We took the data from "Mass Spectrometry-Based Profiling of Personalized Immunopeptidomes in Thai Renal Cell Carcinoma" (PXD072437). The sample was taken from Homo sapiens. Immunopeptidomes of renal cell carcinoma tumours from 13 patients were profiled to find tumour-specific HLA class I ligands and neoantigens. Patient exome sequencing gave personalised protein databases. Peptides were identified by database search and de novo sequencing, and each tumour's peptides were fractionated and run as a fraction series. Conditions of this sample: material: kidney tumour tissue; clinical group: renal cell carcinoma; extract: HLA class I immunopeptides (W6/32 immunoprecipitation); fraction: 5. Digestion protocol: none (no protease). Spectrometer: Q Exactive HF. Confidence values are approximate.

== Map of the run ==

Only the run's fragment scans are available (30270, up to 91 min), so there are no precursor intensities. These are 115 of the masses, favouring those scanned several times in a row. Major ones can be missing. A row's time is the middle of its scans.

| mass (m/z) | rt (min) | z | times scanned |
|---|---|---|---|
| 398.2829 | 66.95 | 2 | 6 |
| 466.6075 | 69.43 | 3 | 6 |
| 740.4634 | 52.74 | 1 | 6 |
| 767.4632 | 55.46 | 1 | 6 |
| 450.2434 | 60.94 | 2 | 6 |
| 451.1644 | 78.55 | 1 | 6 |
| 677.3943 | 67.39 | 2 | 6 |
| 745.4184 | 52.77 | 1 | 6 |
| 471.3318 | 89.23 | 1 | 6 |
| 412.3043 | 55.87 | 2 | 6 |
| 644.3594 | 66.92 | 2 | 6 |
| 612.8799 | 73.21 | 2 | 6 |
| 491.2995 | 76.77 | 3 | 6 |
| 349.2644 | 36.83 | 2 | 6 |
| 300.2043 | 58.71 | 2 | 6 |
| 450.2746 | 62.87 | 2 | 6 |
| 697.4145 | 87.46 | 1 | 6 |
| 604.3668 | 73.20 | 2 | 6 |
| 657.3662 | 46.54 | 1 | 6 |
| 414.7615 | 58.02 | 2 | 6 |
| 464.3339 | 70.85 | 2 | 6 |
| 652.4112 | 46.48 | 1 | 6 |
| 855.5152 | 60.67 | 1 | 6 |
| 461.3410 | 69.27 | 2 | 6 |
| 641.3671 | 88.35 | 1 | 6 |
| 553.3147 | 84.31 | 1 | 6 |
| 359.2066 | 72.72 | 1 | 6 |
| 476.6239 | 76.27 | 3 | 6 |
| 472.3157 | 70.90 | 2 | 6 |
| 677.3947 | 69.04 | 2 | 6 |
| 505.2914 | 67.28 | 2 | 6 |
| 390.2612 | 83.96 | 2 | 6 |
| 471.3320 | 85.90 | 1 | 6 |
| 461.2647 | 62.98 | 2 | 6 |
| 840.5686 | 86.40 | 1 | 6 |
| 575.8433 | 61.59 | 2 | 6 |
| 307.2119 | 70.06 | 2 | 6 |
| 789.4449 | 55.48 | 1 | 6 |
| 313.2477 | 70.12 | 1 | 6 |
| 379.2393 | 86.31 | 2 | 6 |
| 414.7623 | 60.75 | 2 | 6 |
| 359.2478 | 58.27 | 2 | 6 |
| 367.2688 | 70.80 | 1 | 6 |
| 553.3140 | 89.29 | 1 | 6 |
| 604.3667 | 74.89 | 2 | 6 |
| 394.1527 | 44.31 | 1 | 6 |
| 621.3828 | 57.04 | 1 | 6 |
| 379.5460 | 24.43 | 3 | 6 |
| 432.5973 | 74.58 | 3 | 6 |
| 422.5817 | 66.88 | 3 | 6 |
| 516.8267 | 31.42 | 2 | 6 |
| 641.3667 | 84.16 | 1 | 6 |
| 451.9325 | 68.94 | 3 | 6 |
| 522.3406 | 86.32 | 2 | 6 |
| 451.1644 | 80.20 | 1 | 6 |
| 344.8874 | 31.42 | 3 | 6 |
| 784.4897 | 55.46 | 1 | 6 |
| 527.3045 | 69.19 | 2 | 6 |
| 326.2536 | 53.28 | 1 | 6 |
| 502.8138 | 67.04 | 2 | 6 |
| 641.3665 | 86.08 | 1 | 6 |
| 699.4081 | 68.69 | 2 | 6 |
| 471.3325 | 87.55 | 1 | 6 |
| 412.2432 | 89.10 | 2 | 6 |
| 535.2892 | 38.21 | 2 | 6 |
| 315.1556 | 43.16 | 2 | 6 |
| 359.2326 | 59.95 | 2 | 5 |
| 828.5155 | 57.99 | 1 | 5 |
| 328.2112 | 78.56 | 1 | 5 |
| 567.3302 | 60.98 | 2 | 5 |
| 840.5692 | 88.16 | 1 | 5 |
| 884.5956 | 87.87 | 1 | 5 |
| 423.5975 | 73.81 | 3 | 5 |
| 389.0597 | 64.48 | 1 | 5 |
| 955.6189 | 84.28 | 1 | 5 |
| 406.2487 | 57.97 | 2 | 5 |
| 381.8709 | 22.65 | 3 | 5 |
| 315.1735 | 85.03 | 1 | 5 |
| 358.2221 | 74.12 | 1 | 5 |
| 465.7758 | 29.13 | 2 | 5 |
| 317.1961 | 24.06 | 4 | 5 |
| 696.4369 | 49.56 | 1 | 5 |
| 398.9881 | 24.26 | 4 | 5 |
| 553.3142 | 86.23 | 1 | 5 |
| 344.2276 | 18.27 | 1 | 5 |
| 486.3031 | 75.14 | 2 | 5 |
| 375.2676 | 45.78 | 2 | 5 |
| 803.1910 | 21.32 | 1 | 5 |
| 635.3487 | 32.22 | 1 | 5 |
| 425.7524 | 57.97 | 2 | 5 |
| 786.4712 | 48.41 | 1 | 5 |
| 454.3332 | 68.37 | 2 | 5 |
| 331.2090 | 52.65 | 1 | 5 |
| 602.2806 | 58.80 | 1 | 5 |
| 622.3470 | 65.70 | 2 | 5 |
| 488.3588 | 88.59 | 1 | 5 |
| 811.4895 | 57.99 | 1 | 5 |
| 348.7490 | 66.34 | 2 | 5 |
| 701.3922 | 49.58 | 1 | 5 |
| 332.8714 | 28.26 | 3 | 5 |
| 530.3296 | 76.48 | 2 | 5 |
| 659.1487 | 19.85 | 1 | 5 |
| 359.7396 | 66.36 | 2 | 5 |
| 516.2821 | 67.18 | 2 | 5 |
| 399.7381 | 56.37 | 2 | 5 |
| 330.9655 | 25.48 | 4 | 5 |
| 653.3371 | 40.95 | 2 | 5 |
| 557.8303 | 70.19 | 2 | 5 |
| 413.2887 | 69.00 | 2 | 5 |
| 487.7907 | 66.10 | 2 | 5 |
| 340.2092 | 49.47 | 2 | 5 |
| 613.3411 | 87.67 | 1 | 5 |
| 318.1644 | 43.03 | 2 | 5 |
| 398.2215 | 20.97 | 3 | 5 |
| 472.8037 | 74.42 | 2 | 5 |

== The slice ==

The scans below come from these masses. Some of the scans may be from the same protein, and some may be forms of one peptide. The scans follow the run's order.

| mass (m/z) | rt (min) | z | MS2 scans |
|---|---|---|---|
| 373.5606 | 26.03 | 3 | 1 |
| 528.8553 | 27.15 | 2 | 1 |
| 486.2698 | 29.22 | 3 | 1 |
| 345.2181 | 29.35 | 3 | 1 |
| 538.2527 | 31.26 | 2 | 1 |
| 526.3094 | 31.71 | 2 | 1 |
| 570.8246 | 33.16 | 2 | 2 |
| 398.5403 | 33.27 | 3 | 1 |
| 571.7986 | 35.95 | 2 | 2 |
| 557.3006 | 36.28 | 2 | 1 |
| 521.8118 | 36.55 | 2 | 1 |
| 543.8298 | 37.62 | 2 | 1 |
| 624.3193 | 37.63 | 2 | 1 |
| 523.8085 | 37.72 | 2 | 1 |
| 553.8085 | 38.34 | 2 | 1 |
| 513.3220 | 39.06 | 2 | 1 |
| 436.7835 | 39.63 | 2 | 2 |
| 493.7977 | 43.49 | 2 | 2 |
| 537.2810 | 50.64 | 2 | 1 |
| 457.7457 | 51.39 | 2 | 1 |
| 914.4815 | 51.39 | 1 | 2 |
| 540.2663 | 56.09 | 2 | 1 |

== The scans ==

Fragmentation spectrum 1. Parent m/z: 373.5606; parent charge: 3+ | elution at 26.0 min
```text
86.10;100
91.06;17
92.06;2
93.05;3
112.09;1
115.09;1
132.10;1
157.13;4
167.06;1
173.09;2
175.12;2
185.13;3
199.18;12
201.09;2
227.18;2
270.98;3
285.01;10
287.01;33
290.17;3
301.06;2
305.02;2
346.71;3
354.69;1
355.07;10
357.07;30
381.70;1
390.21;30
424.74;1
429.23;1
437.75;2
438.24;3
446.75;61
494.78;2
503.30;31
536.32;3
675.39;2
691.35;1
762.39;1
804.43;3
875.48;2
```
Ranking:
1. ILAERTFRL, probability 99%
Source protein: TBC1 domain family member 8 (TBC1D8, O95759)
Peak assignments:
86.10 → imm. L/I
112.09 → imm. R-NH3
132.10 → y1
157.13 → int. LA-CO
173.09 → int. AE-CO
185.13 → int. LA
199.18 → a2
201.09 → int. AE
227.18 → b2
346.71 → y5++
437.75 → y7-H2O++
438.24 → y7-NH3++
446.75 → y7++
494.78 → y8-NH3++
503.30 → y8++
536.32 → y4
675.39 → y5-NH3
804.43 → y6-NH3
875.48 → y7-NH3

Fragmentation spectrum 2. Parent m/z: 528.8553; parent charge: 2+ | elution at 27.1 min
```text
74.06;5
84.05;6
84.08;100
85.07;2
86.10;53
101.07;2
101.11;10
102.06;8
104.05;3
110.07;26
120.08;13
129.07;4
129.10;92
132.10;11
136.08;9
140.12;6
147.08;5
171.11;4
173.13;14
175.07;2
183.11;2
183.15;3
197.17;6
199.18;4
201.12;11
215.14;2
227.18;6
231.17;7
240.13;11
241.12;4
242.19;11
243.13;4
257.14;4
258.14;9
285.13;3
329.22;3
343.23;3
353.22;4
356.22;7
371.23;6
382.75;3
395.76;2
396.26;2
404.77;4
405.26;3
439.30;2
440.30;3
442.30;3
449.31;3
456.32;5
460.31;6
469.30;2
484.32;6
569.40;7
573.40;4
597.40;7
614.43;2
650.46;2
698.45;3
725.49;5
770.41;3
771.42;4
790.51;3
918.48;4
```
Ranking:
1. KELIIKTVL, probability 99%
Source protein: Ral GTPase-activating protein subunit alpha-1 (RALGAPA1, Q6GYQ0)
Peak assignments:
74.06 → imm. T
84.05 → imm. E-H2O
84.08 → imm. K-NH3
86.10 → imm. L/I
101.11 → a1
102.06 → imm. E
132.10 → y1
231.17 → y2
240.13 → b2-H2O
241.12 → b2-NH3
258.14 → b2
329.22 → int. KTV
343.23 → a3
353.22 → b3-H2O
356.22 → int. ELI
371.23 → b3
404.77 → b7-H2O++
405.26 → b7-NH3++
442.30 → y4-H2O
456.32 → a4
460.31 → y4
469.30 → int. ELII
484.32 → b4
569.40 → a5
573.40 → y5
597.40 → b5
725.49 → b6

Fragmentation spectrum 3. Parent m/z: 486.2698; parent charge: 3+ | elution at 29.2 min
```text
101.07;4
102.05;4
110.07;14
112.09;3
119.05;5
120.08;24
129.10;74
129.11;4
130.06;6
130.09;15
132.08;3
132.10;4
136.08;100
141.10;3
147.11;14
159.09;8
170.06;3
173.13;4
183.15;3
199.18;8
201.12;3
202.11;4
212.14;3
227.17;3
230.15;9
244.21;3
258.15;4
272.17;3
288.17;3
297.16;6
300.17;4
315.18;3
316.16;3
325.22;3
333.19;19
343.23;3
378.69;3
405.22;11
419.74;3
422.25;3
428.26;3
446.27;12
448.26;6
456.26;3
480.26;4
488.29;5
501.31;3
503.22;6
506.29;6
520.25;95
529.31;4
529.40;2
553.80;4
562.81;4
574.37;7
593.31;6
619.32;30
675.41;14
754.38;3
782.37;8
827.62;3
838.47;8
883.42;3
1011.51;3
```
Ranking:
1. RTFDVYTKLWK, probability 99%
Source protein: Protein SCAI (SCAI, Q8N9R8)
Peak assignments:
112.09 → imm. R-NH3
120.08 → imm. F
129.10 → y1-H2O
129.11 → a1
130.09 → y1-NH3
136.08 → imm. Y
147.11 → y1
159.09 → imm. W
212.14 → int. TK-H2O
230.15 → int. TK
258.15 → b2
272.17 → int. LW-CO
300.17 → int. LW
315.18 → y2-H2O
316.16 → y2-NH3
325.22 → int. TKL-H2O
333.19 → y2
343.23 → int. TKL
405.22 → b3
419.74 → y6++
428.26 → y3-H2O
446.27 → y3
480.26 → parent-H2O+++
503.22 → b4-NH3
506.29 → int. YTKL
520.25 → b4
553.80 → b9-H2O++
562.81 → b9++
574.37 → y4
619.32 → b5
675.41 → y5
782.37 → b6
838.47 → y6
883.42 → b7
1011.51 → b8

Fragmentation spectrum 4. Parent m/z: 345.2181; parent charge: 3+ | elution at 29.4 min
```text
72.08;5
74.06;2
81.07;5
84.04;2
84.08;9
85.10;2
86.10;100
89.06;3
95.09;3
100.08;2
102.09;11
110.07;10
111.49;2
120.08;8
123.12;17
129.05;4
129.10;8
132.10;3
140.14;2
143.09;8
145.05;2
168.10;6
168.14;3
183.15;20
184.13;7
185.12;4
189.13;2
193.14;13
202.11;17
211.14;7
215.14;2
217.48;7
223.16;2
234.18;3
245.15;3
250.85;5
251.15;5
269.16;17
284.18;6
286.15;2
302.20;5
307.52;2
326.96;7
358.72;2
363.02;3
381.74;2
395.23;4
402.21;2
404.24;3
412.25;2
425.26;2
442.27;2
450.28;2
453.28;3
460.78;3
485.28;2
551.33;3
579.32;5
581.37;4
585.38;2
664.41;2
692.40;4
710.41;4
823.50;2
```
Ranking:
1. LPLEKAIHI, probability 99%
Source protein: Transmembrane protein 17 (TMEM17, Q86X19)
Peak assignments:
84.04 → imm. E-H2O
84.08 → imm. K-NH3
86.10 → imm. L/I
110.07 → imm. H
132.10 → y1
183.15 → a2
211.14 → b2
251.15 → y2-H2O
269.16 → y2
307.52 → y8+++
412.25 → y7++
442.27 → int. LEKA
450.28 → int. KAIH
453.28 → y4
460.78 → y8++
581.37 → b5
692.40 → y6-H2O
710.41 → y6
823.50 → y7

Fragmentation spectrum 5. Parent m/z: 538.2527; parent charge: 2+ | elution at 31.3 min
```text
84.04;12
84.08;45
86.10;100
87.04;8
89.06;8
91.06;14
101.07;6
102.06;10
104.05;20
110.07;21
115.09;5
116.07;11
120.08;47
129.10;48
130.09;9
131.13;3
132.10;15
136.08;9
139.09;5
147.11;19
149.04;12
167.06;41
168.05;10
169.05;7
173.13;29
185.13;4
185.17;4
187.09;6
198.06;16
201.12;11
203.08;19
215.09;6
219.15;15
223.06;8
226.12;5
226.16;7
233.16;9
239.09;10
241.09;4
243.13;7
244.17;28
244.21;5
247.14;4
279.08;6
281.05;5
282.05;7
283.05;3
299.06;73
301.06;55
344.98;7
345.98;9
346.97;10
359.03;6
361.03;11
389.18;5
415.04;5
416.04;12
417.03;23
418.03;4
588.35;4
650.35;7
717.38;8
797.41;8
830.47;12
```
Ranking:
1. M[Oxidation]MFSATFPK, probability 65%
2. MM[Oxidation]FSATFPK, probability 25%
The site of the modification is ambiguous.
Source protein: ATP-dependent RNA helicase DDX3X (DDX3X, O00571) (or a close relative)
Peak assignments for the leading candidate:
84.08 → imm. K-NH3
104.05 → imm. M
120.08 → imm. F
129.10 → y1-H2O
130.09 → y1-NH3
147.11 → y1
215.09 → b2-CH4SO
226.16 → y2-H2O
244.17 → y2
279.08 → b2
650.35 → y6
797.41 → y7

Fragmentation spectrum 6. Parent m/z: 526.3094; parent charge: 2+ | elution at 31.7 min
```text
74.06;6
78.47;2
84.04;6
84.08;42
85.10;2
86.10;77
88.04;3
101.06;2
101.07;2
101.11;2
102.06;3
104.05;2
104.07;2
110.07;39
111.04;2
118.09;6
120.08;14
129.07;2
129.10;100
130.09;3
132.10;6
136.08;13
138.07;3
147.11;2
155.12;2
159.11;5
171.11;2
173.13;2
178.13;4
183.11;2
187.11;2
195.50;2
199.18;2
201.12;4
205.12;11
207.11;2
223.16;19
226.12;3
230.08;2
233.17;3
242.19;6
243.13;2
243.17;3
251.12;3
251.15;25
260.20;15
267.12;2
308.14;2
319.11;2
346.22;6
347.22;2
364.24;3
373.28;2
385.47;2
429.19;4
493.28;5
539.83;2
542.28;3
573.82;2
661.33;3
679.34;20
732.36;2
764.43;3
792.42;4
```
Ranking:
1. HLLEADIKL, probability 99%
Source protein: Rho guanine nucleotide exchange factor 28 (ARHGEF28, Q8N1W1)
Peak assignments:
84.04 → imm. E-H2O
84.08 → imm. K-NH3
86.10 → imm. L/I
88.04 → imm. D
101.11 → imm. K
102.06 → imm. E
110.07 → imm. H
132.10 → y1
223.16 → a2
242.19 → y2-H2O
243.13 → int. LE
243.17 → y2-NH3
251.15 → b2
260.20 → y2
346.22 → b3-H2O
364.24 → b3
373.28 → y3
429.19 → int. LEAD
493.28 → b4
661.33 → b6-H2O
679.34 → b6
764.43 → a7
792.42 → b7

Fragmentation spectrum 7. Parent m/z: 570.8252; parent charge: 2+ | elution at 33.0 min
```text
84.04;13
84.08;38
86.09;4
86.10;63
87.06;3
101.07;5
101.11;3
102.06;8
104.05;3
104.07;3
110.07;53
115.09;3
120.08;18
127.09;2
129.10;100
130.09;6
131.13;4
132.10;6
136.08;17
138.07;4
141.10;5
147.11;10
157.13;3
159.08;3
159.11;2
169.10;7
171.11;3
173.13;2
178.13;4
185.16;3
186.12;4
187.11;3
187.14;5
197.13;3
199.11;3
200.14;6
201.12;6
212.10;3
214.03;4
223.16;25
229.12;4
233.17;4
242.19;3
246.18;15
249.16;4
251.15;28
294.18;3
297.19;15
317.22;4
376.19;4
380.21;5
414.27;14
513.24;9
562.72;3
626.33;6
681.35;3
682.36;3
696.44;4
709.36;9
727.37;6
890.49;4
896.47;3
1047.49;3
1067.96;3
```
Ranking:
1. HLFDLTPAKV, probability 99%
Source protein: KICSTOR complex protein ITFG2 (ITFG2, Q969R8)
Peak assignments:
84.08 → imm. K-NH3
86.10 → imm. L/I
101.11 → imm. K
110.07 → imm. H
120.08 → imm. F
141.10 → int. PA-CO
169.10 → int. PA
171.11 → int. TP-CO
199.11 → int. TP
200.14 → int. AK
201.12 → int. DL-CO
223.16 → a2
229.12 → int. DL
246.18 → y2
249.16 → y5-H2O++
251.15 → b2
297.19 → int. PAK
317.22 → y3
376.19 → int. LFD
380.21 → b3-H2O
414.27 → y4
513.24 → b4
626.33 → b5
709.36 → b6-H2O
727.37 → b6
890.49 → y8

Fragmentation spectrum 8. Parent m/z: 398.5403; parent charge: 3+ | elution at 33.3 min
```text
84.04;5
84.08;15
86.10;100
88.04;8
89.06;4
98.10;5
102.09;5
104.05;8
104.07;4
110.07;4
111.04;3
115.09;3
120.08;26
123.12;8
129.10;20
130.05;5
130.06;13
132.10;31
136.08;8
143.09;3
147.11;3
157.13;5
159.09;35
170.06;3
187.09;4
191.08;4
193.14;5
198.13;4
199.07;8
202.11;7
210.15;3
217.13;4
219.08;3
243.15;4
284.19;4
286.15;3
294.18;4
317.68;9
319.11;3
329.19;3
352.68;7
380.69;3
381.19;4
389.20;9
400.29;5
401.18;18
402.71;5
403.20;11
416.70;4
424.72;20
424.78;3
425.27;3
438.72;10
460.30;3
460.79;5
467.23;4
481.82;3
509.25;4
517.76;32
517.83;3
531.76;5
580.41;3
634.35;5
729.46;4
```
Ranking:
1. REDFRTAWL, probability 99%
Source protein: SH3 domain-binding protein 4 (SH3BP4, Q9P0V3)
Peak assignments:
84.04 → imm. E-H2O
86.10 → imm. L/I
88.04 → imm. D
120.08 → imm. F
132.10 → y1
159.09 → imm. W
286.15 → b2
329.19 → int. RTA
352.68 → b5++
401.18 → b3
403.20 → b6++
438.72 → b7++
531.76 → b8++

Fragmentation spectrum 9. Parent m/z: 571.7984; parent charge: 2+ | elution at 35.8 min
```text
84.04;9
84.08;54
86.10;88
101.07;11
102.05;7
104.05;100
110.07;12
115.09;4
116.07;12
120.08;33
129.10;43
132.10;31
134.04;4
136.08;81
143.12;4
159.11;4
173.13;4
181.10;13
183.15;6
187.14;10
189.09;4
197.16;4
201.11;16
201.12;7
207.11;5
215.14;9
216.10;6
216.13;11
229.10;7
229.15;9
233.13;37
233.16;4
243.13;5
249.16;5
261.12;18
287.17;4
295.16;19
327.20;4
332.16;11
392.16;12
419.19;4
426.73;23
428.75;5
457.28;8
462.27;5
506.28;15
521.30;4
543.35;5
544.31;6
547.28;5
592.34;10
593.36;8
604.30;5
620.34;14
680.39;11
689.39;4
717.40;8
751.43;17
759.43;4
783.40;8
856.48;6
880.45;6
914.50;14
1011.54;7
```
Ranking:
1. MPYASKGLYL, probability 99%
Source protein: von Willebrand factor (VWF, P04275)
Peak assignments:
84.08 → imm. K-NH3
86.10 → imm. L/I
104.05 → imm. M
132.10 → y1
136.08 → imm. Y
201.11 → a2
216.13 → int. SK
229.10 → b2
233.13 → int. PY-CO
261.12 → int. PY
287.17 → int. ASK
295.16 → y2
332.16 → int. PYA
392.16 → b3
419.19 → int. PYAS
462.27 → int. KGLY
506.28 → y9++
547.28 → int. PYASK
593.36 → y5
604.30 → int. PYASKG
680.39 → y6
751.43 → y7
914.50 → y8
1011.54 → y9

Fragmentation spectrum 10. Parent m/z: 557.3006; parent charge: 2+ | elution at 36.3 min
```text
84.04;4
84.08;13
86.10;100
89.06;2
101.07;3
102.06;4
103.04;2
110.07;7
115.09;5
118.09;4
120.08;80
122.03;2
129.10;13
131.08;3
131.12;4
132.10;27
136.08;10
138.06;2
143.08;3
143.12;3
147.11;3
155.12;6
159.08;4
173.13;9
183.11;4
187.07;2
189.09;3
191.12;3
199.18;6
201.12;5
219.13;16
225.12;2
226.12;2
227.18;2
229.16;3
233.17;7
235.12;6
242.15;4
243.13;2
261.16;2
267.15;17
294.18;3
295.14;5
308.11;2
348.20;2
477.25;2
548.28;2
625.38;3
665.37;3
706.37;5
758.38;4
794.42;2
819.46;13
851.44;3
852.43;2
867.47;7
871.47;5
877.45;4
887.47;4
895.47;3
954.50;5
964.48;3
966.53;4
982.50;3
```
Ranking:
1. FFIRETTSL, probability 99%
Source protein: C2 domain-containing protein 5 (C2CD5, Q86YS7)
Peak assignments:
84.04 → imm. E-H2O
86.10 → imm. L/I
102.06 → imm. E
120.08 → imm. F
132.10 → y1
189.09 → int. TS
201.12 → y2-H2O
219.13 → y2
233.17 → int. FI-CO
261.16 → int. FI
267.15 → a2
295.14 → b2
706.37 → y6
794.42 → b6
819.46 → y7
867.47 → a7
877.45 → b7-H2O
895.47 → b7
954.50 → a8
964.48 → b8-H2O
966.53 → y8
982.50 → b8

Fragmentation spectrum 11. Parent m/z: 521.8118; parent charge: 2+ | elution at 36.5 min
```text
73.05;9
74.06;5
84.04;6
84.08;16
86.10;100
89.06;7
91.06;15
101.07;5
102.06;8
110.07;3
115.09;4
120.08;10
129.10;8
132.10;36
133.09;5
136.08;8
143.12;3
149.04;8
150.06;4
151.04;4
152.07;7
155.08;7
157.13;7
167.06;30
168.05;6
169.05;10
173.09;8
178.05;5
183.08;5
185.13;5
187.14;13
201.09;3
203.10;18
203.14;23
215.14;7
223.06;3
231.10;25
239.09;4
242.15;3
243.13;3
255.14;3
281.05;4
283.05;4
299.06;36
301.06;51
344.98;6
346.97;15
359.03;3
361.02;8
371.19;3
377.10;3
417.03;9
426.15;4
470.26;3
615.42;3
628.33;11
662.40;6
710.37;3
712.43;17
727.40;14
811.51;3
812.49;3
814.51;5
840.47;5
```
Ranking:
1. KELQEVIAL, probability 95%
Source protein: Golgin subfamily A member 3 (GOLGA3, Q08378)
Peak assignments:
84.04 → imm. E-H2O
84.08 → imm. K-NH3
86.10 → imm. L/I
101.07 → imm. Q
102.06 → imm. E
132.10 → y1
185.13 → y2-H2O
203.14 → y2
371.19 → int. ELQ
470.26 → int. LQEV
628.33 → b5
710.37 → b6-NH3
727.40 → b6
812.49 → a7
840.47 → b7

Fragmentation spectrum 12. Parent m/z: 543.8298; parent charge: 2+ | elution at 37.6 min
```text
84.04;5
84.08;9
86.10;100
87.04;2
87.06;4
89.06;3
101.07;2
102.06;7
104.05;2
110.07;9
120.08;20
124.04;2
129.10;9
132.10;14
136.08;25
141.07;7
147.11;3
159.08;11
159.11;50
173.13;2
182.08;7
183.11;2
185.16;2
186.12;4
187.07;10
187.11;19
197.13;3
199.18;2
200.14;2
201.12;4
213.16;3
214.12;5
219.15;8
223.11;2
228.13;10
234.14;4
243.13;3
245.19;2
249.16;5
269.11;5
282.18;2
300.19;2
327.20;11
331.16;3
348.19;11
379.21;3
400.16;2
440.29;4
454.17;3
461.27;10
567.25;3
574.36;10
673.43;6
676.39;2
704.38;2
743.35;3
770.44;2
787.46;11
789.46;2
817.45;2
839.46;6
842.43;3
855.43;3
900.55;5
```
Ranking:
1. SVINVLINSK, probability 99%
Source protein: UPF0606 protein KIAA1549 (KIAA1549, Q9HCM3)
Peak assignments:
84.08 → imm. K-NH3
86.10 → imm. L/I
87.06 → imm. N
129.10 → y1-H2O
147.11 → y1
159.11 → a2
185.16 → int. VI-CO
186.12 → int. NV-CO
187.11 → b2
200.14 → int. IN-CO
213.16 → int. VI
214.12 → int. NV
228.13 → int. IN
234.14 → y2
282.18 → b3-H2O
300.19 → b3
327.20 → int. VIN
331.16 → y3-NH3
348.19 → y3
440.29 → int. INVL
461.27 → y4
574.36 → y5
673.43 → y6
770.44 → y7-NH3
787.46 → y7
900.55 → y8

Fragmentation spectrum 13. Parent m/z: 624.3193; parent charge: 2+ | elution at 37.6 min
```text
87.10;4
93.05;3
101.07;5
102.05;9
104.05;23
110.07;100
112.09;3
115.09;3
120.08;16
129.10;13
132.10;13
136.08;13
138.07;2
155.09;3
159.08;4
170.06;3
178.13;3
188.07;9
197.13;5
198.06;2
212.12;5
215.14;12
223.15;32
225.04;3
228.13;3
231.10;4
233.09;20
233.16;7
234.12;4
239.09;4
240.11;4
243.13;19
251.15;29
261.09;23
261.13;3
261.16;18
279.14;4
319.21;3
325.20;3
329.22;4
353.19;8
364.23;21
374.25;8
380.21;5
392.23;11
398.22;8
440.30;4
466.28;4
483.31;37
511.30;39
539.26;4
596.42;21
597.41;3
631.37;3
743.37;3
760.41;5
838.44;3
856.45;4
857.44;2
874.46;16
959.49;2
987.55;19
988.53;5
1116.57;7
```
Ranking:
1. MEINERLTEL, probability 99%
Source protein: Serine/threonine-protein kinase MRCK alpha (CDC42BPA, Q5VT25)
Peak assignments:
102.05 → imm. E
104.05 → imm. M
112.09 → imm. R-NH3
132.10 → y1
233.09 → a2
243.13 → y2-H2O
261.09 → b2
631.37 → y5
760.41 → y6
856.45 → y7-H2O
857.44 → y7-NH3
874.46 → y7
987.55 → y8
1116.57 → y9

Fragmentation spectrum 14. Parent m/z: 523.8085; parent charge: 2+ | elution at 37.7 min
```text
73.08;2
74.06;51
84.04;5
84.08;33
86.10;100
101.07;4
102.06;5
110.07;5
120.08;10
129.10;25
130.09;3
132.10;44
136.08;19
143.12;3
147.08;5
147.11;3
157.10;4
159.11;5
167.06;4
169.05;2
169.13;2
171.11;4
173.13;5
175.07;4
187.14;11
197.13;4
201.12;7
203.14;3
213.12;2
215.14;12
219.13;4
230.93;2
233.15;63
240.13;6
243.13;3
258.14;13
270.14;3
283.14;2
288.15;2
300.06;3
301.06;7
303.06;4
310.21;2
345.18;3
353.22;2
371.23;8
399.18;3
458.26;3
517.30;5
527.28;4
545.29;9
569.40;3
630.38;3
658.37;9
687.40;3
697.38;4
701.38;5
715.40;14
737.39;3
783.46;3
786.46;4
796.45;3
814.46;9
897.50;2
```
Ranking:
1. KESSIIGVTL, probability 99%
Source protein: Quinone oxidoreductase (CRYZ, Q08257)
Peak assignments:
74.06 → imm. T
84.04 → imm. E-H2O
84.08 → imm. K-NH3
86.10 → imm. L/I
102.06 → imm. E
129.10 → int. GV-CO
132.10 → y1
143.12 → int. IG-CO
147.08 → int. SS-CO
157.10 → int. GV
171.11 → int. IG
173.13 → int. SI-CO
175.07 → int. SS
201.12 → int. SI
215.14 → y2-H2O
233.15 → y2
240.13 → b2-H2O
258.14 → b2
270.14 → int. SSI-H2O
288.15 → int. SSI
345.18 → b3
371.23 → y4-H2O
458.26 → b9++
517.30 → a5
527.28 → b5-H2O
545.29 → b5
630.38 → a6
658.37 → b6
687.40 → a7
697.38 → b7-H2O
715.40 → b7
786.46 → a8
796.45 → b8-H2O
814.46 → b8
897.50 → b9-H2O

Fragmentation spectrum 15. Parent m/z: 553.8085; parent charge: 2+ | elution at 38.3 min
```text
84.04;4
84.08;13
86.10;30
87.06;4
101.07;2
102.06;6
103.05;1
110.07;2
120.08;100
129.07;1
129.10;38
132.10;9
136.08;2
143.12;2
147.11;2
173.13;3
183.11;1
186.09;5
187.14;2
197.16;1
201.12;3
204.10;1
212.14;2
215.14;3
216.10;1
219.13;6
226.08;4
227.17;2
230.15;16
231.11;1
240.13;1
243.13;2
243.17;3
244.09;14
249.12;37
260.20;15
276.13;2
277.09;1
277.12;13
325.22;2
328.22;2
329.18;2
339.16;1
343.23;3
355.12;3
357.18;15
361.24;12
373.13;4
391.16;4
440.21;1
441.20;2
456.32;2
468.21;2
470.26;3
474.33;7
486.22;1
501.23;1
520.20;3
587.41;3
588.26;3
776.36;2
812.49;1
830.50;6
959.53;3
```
Ranking:
1. FENELITKL, probability 50%
2. FENEIITKL, probability 50%
Mass alone cannot separate the I and L versions.
Source protein: Dedicator of cytokinesis protein 5 (DOCK5, Q9H7D0) (or a close relative)
Peak assignments for the leading candidate:
84.04 → imm. E-H2O
84.08 → imm. K-NH3
86.10 → imm. L/I
87.06 → imm. N
102.06 → imm. E
120.08 → imm. F
132.10 → y1
187.14 → int. IT-CO
212.14 → int. TK-H2O
215.14 → int. IT
216.10 → int. EN-CO
226.08 → int. EN-H2O
227.17 → int. LI
230.15 → int. TK
243.13 → int. EL
243.17 → y2-NH3
244.09 → int. EN
249.12 → a2
260.20 → y2
277.12 → b2
328.22 → int. LIT
339.16 → int. NEL-H2O
343.23 → y3-H2O
355.12 → int. ENE-H2O
357.18 → int. NEL
361.24 → y3
373.13 → int. ENE
391.16 → b3
456.32 → y4-H2O
470.26 → int. NELI
474.33 → y4
486.22 → int. ENEL
520.20 → b4
587.41 → y5
812.49 → y7-H2O
830.50 → y7
959.53 → y8

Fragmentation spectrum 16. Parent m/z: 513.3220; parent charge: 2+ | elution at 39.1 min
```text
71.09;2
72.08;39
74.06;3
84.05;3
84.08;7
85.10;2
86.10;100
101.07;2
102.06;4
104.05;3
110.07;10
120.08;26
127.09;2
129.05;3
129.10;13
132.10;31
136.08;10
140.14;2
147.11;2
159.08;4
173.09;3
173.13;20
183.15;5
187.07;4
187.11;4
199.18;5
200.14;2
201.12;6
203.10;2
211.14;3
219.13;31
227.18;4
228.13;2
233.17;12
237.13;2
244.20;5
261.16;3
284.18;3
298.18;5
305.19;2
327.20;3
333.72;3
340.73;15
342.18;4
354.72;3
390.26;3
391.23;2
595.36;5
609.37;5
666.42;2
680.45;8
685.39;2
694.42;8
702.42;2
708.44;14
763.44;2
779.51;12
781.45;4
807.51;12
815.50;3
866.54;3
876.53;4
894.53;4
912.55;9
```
Ranking:
1. LPLREVVSI, probability 99%
Source protein: TBC1 domain family member 8 (TBC1D8, O95759)
Peak assignments:
72.08 → imm. V
84.05 → imm. E-H2O
86.10 → imm. L/I
102.06 → imm. E
132.10 → y1
183.15 → a2
187.11 → int. VS
201.12 → y2-H2O
211.14 → b2
219.13 → y2
305.19 → b5++
354.72 → b6++
595.36 → int. PLREV
609.37 → b5
680.45 → a6
685.39 → y6-NH3
694.42 → int. PLREVV
702.42 → y6
708.44 → b6
779.51 → a7
807.51 → b7
815.50 → y7
876.53 → b8-H2O
912.55 → y8

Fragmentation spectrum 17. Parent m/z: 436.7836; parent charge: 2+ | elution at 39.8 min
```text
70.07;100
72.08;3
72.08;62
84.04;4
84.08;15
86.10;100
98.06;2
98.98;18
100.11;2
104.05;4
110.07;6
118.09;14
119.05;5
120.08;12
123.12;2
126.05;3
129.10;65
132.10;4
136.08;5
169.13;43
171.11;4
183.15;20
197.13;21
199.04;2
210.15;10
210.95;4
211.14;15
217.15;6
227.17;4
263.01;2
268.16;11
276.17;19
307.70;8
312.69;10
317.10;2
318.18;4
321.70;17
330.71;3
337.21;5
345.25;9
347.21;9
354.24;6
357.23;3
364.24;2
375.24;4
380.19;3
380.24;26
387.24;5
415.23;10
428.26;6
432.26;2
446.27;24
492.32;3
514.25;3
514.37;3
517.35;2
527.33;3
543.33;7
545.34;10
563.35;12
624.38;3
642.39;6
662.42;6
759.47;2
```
Ranking:
1. LPVAFKVV, probability 99%
Source protein: Runt-related transcription factor 2 (RUNX2, Q13950) (or a close relative)
Peak assignments:
70.07 → imm. P
72.08 → imm. V
84.08 → imm. K-NH3
86.10 → imm. L/I
118.09 → y1
120.08 → imm. F
169.13 → int. PV-CO
171.11 → int. VA
183.15 → a2
197.13 → int. PV
211.14 → b2
217.15 → y2
268.16 → int. PVA
276.17 → int. FK
318.18 → int. VAF
345.25 → y3
347.21 → int. AFK
375.24 → int. FKV
380.24 → y7++
415.23 → int. PVAF
446.27 → int. VAFK
492.32 → y4
543.33 → int. PVAFK
563.35 → y5
642.39 → int. PVAFKV
662.42 → y6
759.47 → y7

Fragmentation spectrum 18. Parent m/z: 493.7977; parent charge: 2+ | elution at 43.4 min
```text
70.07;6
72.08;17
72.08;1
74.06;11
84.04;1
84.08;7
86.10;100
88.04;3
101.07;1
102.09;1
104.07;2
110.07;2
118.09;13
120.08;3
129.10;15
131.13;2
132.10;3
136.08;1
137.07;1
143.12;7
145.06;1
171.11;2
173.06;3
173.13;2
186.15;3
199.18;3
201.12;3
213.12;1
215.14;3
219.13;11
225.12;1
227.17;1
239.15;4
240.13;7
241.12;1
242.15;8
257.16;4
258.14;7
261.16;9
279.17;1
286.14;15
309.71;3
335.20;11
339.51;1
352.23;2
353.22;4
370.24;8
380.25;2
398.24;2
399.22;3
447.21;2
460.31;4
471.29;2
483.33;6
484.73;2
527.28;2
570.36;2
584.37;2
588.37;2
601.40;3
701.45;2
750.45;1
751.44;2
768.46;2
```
Ranking:
1. DGLLQKITV, probability 98%
Source protein: von Willebrand factor A domain-containing protein 7 (VWA7, Q9Y334)
Peak assignments:
72.08 → imm. V
74.06 → imm. T
84.04 → imm. Q-NH3
84.08 → imm. K-NH3
86.10 → imm. L/I
88.04 → a1
101.07 → imm. Q
118.09 → y1
143.12 → int. GL-CO
145.06 → a2
171.11 → int. GL
173.06 → b2
199.18 → int. LL-CO
201.12 → y2-H2O
215.14 → int. IT
219.13 → y2
227.17 → int. LL
242.15 → int. LQ
257.16 → int. QK
258.14 → a3
286.14 → b3
370.24 → int. LQK
399.22 → b4
460.31 → y4
471.29 → int. QKIT
483.33 → int. LLQK
527.28 → b5
570.36 → y5-H2O
588.37 → y5
701.45 → y6
750.45 → b7-H2O
768.46 → b7

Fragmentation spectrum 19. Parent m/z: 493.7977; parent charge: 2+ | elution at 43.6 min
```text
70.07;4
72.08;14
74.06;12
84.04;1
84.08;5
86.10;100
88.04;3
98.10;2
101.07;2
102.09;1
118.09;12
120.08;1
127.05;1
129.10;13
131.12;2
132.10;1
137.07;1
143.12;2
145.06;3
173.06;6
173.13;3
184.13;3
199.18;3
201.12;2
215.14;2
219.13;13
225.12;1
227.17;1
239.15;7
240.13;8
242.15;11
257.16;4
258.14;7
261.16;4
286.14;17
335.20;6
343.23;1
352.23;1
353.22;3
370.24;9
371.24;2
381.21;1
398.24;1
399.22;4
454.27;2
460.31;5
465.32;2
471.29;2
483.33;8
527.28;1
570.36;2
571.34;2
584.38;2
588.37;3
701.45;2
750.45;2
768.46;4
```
Same precursor as scan 18 and at about the same time. Recurring here: scan 18's b4, b5, b7, y1, y2, y4, y5 and y6.
Ranking:
1. DGLLQKITV, probability 99%
Source protein: von Willebrand factor A domain-containing protein 7 (VWA7, Q9Y334)
Peak assignments:
72.08 → imm. V
74.06 → imm. T
84.04 → imm. Q-NH3
84.08 → imm. K-NH3
86.10 → imm. L/I
88.04 → a1
101.07 → imm. Q
118.09 → y1
145.06 → a2
173.06 → b2
199.18 → int. LL-CO
201.12 → y2-H2O
215.14 → int. IT
219.13 → y2
227.17 → int. LL
242.15 → int. LQ
257.16 → int. QK
258.14 → a3
286.14 → b3
343.23 → int. KIT
370.24 → int. LQK
381.21 → b4-H2O
399.22 → b4
460.31 → y4
471.29 → int. QKIT
483.33 → int. LLQK
527.28 → b5
570.36 → y5-H2O
571.34 → y5-NH3
588.37 → y5
701.45 → y6
750.45 → b7-H2O
768.46 → b7

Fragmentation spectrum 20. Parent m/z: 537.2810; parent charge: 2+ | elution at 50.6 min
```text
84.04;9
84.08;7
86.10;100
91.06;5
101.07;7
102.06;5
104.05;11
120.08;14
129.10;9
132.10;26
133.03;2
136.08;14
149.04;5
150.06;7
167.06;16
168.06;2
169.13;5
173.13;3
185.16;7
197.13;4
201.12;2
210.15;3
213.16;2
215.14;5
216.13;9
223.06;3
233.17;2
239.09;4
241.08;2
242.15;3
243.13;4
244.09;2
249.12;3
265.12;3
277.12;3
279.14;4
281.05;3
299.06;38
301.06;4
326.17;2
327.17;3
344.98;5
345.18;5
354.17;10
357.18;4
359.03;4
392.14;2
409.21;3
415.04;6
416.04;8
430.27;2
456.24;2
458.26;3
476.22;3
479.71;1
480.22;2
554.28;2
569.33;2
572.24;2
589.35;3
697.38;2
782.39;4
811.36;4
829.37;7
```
Ranking:
1. [Gln->pyro-Glu]-QELMSKEIL, probability 98%
Source protein: Protein Hook homolog 1 (HOOK1, Q9UJC3)
Peak assignments:
84.04 → a1
84.08 → imm. K-NH3
86.10 → imm. L/I
101.07 → imm. Q
102.06 → imm. E
104.05 → imm. M
132.10 → y1
241.08 → b2
326.17 → a3
327.17 → int. SKE-H2O
345.18 → int. SKE
354.17 → b3
458.26 → int. SKEI
476.22 → int. MSKE
572.24 → b5
589.35 → y5
811.36 → b7-H2O
829.37 → b7

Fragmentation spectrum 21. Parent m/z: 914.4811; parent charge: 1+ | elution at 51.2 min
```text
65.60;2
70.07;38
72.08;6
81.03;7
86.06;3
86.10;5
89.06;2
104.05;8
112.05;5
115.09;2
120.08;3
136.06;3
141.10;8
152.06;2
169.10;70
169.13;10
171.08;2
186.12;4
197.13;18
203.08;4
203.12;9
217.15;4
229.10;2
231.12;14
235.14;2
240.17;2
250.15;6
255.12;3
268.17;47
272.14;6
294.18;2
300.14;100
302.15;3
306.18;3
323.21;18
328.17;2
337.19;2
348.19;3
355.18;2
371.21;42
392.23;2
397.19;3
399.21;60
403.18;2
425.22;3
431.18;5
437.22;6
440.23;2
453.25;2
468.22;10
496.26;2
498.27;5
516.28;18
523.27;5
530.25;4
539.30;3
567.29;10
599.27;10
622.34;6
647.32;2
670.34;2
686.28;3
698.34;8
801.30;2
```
Ranking:
1. VPAMPAMVV, probability 99%
Source protein: Unconventional myosin-XVB (MYO15B, Q96JP2)
Peak assignments:
70.07 → imm. P
72.08 → imm. V
104.05 → imm. M
169.13 → a2
197.13 → b2
217.15 → y2
240.17 → a3
268.17 → b3
300.14 → int. PAM
302.15 → int. AMV
348.19 → y3
371.21 → a4
397.19 → int. PAMP
399.21 → b4
431.18 → int. MPAM
468.22 → int. PAMPA
496.26 → b5
516.28 → y5
539.30 → a6
567.29 → b6
599.27 → int. PAMPAM
647.32 → y6
670.34 → a7
698.34 → b7

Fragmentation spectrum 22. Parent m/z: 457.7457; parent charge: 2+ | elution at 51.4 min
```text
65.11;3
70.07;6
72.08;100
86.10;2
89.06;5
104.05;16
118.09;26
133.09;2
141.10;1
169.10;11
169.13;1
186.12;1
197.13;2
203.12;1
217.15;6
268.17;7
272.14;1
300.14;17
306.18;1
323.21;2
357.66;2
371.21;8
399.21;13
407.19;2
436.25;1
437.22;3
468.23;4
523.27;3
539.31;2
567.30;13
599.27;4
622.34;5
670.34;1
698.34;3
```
Same neutral mass as scan 21, at another charge and at about the same time. The peaks in common include that scan's b2, b3, b4, b6, b7 and y2.
Ranking:
1. VPAMPAMVV, probability 99%
Source protein: Unconventional myosin-XVB (MYO15B, Q96JP2)
Peak assignments:
70.07 → imm. P
72.08 → imm. V
104.05 → imm. M
118.09 → y1
141.10 → int. PA-CO
169.10 → int. PA
169.13 → a2
197.13 → b2
217.15 → y2
268.17 → b3
300.14 → int. PAM
371.21 → a4
399.21 → b4
468.23 → int. PAMPA
567.30 → b6
599.27 → int. PAMPAM
670.34 → a7
698.34 → b7

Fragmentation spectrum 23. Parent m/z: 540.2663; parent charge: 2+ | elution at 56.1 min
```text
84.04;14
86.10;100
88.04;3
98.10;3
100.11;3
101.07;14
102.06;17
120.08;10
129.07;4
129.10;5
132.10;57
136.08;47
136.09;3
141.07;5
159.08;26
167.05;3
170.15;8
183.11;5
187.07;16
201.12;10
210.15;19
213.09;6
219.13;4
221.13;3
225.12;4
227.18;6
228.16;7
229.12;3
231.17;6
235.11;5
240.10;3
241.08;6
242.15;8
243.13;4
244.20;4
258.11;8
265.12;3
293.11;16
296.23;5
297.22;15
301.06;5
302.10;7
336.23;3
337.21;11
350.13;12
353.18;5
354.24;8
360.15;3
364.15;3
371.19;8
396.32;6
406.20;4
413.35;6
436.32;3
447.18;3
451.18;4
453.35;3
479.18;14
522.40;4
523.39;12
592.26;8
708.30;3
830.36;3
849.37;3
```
Ranking:
1. DAYELQEVI, probability 98%
Source protein: STE20/SPS1-related proline-alanine-rich protein kinase (STK39, Q9UEW8)
Peak assignments:
84.04 → imm. E-H2O
86.10 → imm. L/I
88.04 → a1
101.07 → imm. Q
102.06 → imm. E
132.10 → y1
136.08 → imm. Y
159.08 → a2
187.07 → b2
201.12 → int. EV-CO
225.12 → int. EL-H2O
229.12 → int. EV
231.17 → y2
235.11 → int. AY
240.10 → int. QE-H2O
242.15 → int. LQ
243.13 → int. EL
258.11 → int. QE
265.12 → int. YE-CO
293.11 → int. YE
350.13 → b3
353.18 → int. ELQ-H2O
364.15 → int. AYE
371.19 → int. ELQ
406.20 → int. YEL
451.18 → a4
479.18 → b4
592.26 → b5
849.37 → b7

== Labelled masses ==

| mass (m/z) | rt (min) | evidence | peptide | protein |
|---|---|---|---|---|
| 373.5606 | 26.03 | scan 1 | ILAERTFRL | TBC1D8 |
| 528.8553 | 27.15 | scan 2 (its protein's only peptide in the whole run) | KELIIKTVL | RALGAPA1 (rests on one peptide) |
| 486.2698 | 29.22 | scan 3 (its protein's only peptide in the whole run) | RTFDVYTKLWK | SCAI (rests on one peptide) |
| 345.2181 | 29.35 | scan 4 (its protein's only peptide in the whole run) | LPLEKAIHI | TMEM17 (rests on one peptide) |
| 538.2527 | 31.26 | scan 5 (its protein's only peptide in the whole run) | M[Oxidation]MFSATFPK (site uncertain) | DDX3X (or a close relative) (rests on one peptide) |
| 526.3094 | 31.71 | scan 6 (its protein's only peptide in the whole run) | HLLEADIKL | ARHGEF28 (rests on one peptide) |
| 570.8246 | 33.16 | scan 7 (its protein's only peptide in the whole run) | HLFDLTPAKV | ITFG2 (rests on one peptide) |
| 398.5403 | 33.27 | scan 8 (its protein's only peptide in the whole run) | REDFRTAWL | SH3BP4 (rests on one peptide) |
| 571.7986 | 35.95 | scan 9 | MPYASKGLYL | VWF |
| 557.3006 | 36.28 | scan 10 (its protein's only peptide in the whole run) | FFIRETTSL | C2CD5 (rests on one peptide) |
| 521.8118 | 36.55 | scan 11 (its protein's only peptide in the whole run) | KELQEVIAL | GOLGA3 (rests on one peptide) |
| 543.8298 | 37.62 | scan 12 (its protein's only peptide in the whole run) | SVINVLINSK | KIAA1549 (rests on one peptide) |
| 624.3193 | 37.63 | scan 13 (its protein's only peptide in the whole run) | MEINERLTEL | CDC42BPA (rests on one peptide) |
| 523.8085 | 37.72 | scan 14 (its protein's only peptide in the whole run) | KESSIIGVTL | CRYZ (rests on one peptide) |
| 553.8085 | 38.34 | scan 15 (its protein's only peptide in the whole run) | FENELITKL (I or L uncertain) | DOCK5 (or a close relative) (rests on one peptide) |
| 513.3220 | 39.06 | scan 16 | LPLREVVSI | TBC1D8 |
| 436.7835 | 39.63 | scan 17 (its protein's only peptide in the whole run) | LPVAFKVV | RUNX2 (or a close relative) (rests on one peptide) |
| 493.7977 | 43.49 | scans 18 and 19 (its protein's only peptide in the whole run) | DGLLQKITV | VWA7 (rests on one peptide) |
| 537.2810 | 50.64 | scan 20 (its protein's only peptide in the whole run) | [Gln->pyro-Glu]-QELMSKEIL | HOOK1 (rests on one peptide) |
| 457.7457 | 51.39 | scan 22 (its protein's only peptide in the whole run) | VPAMPAMVV | MYO15B (rests on one peptide) |
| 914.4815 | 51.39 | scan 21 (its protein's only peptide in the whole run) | VPAMPAMVV | MYO15B (rests on one peptide) |
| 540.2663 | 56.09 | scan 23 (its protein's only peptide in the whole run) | DAYELQEVI | STK39 (rests on one peptide) |

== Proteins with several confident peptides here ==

- Scans 1 and 16: 2 peptides of TBC1 domain family member 8 (TBC1D8, O95759). These scans cover residues 341-349 and 879-887 of its 1140 residues.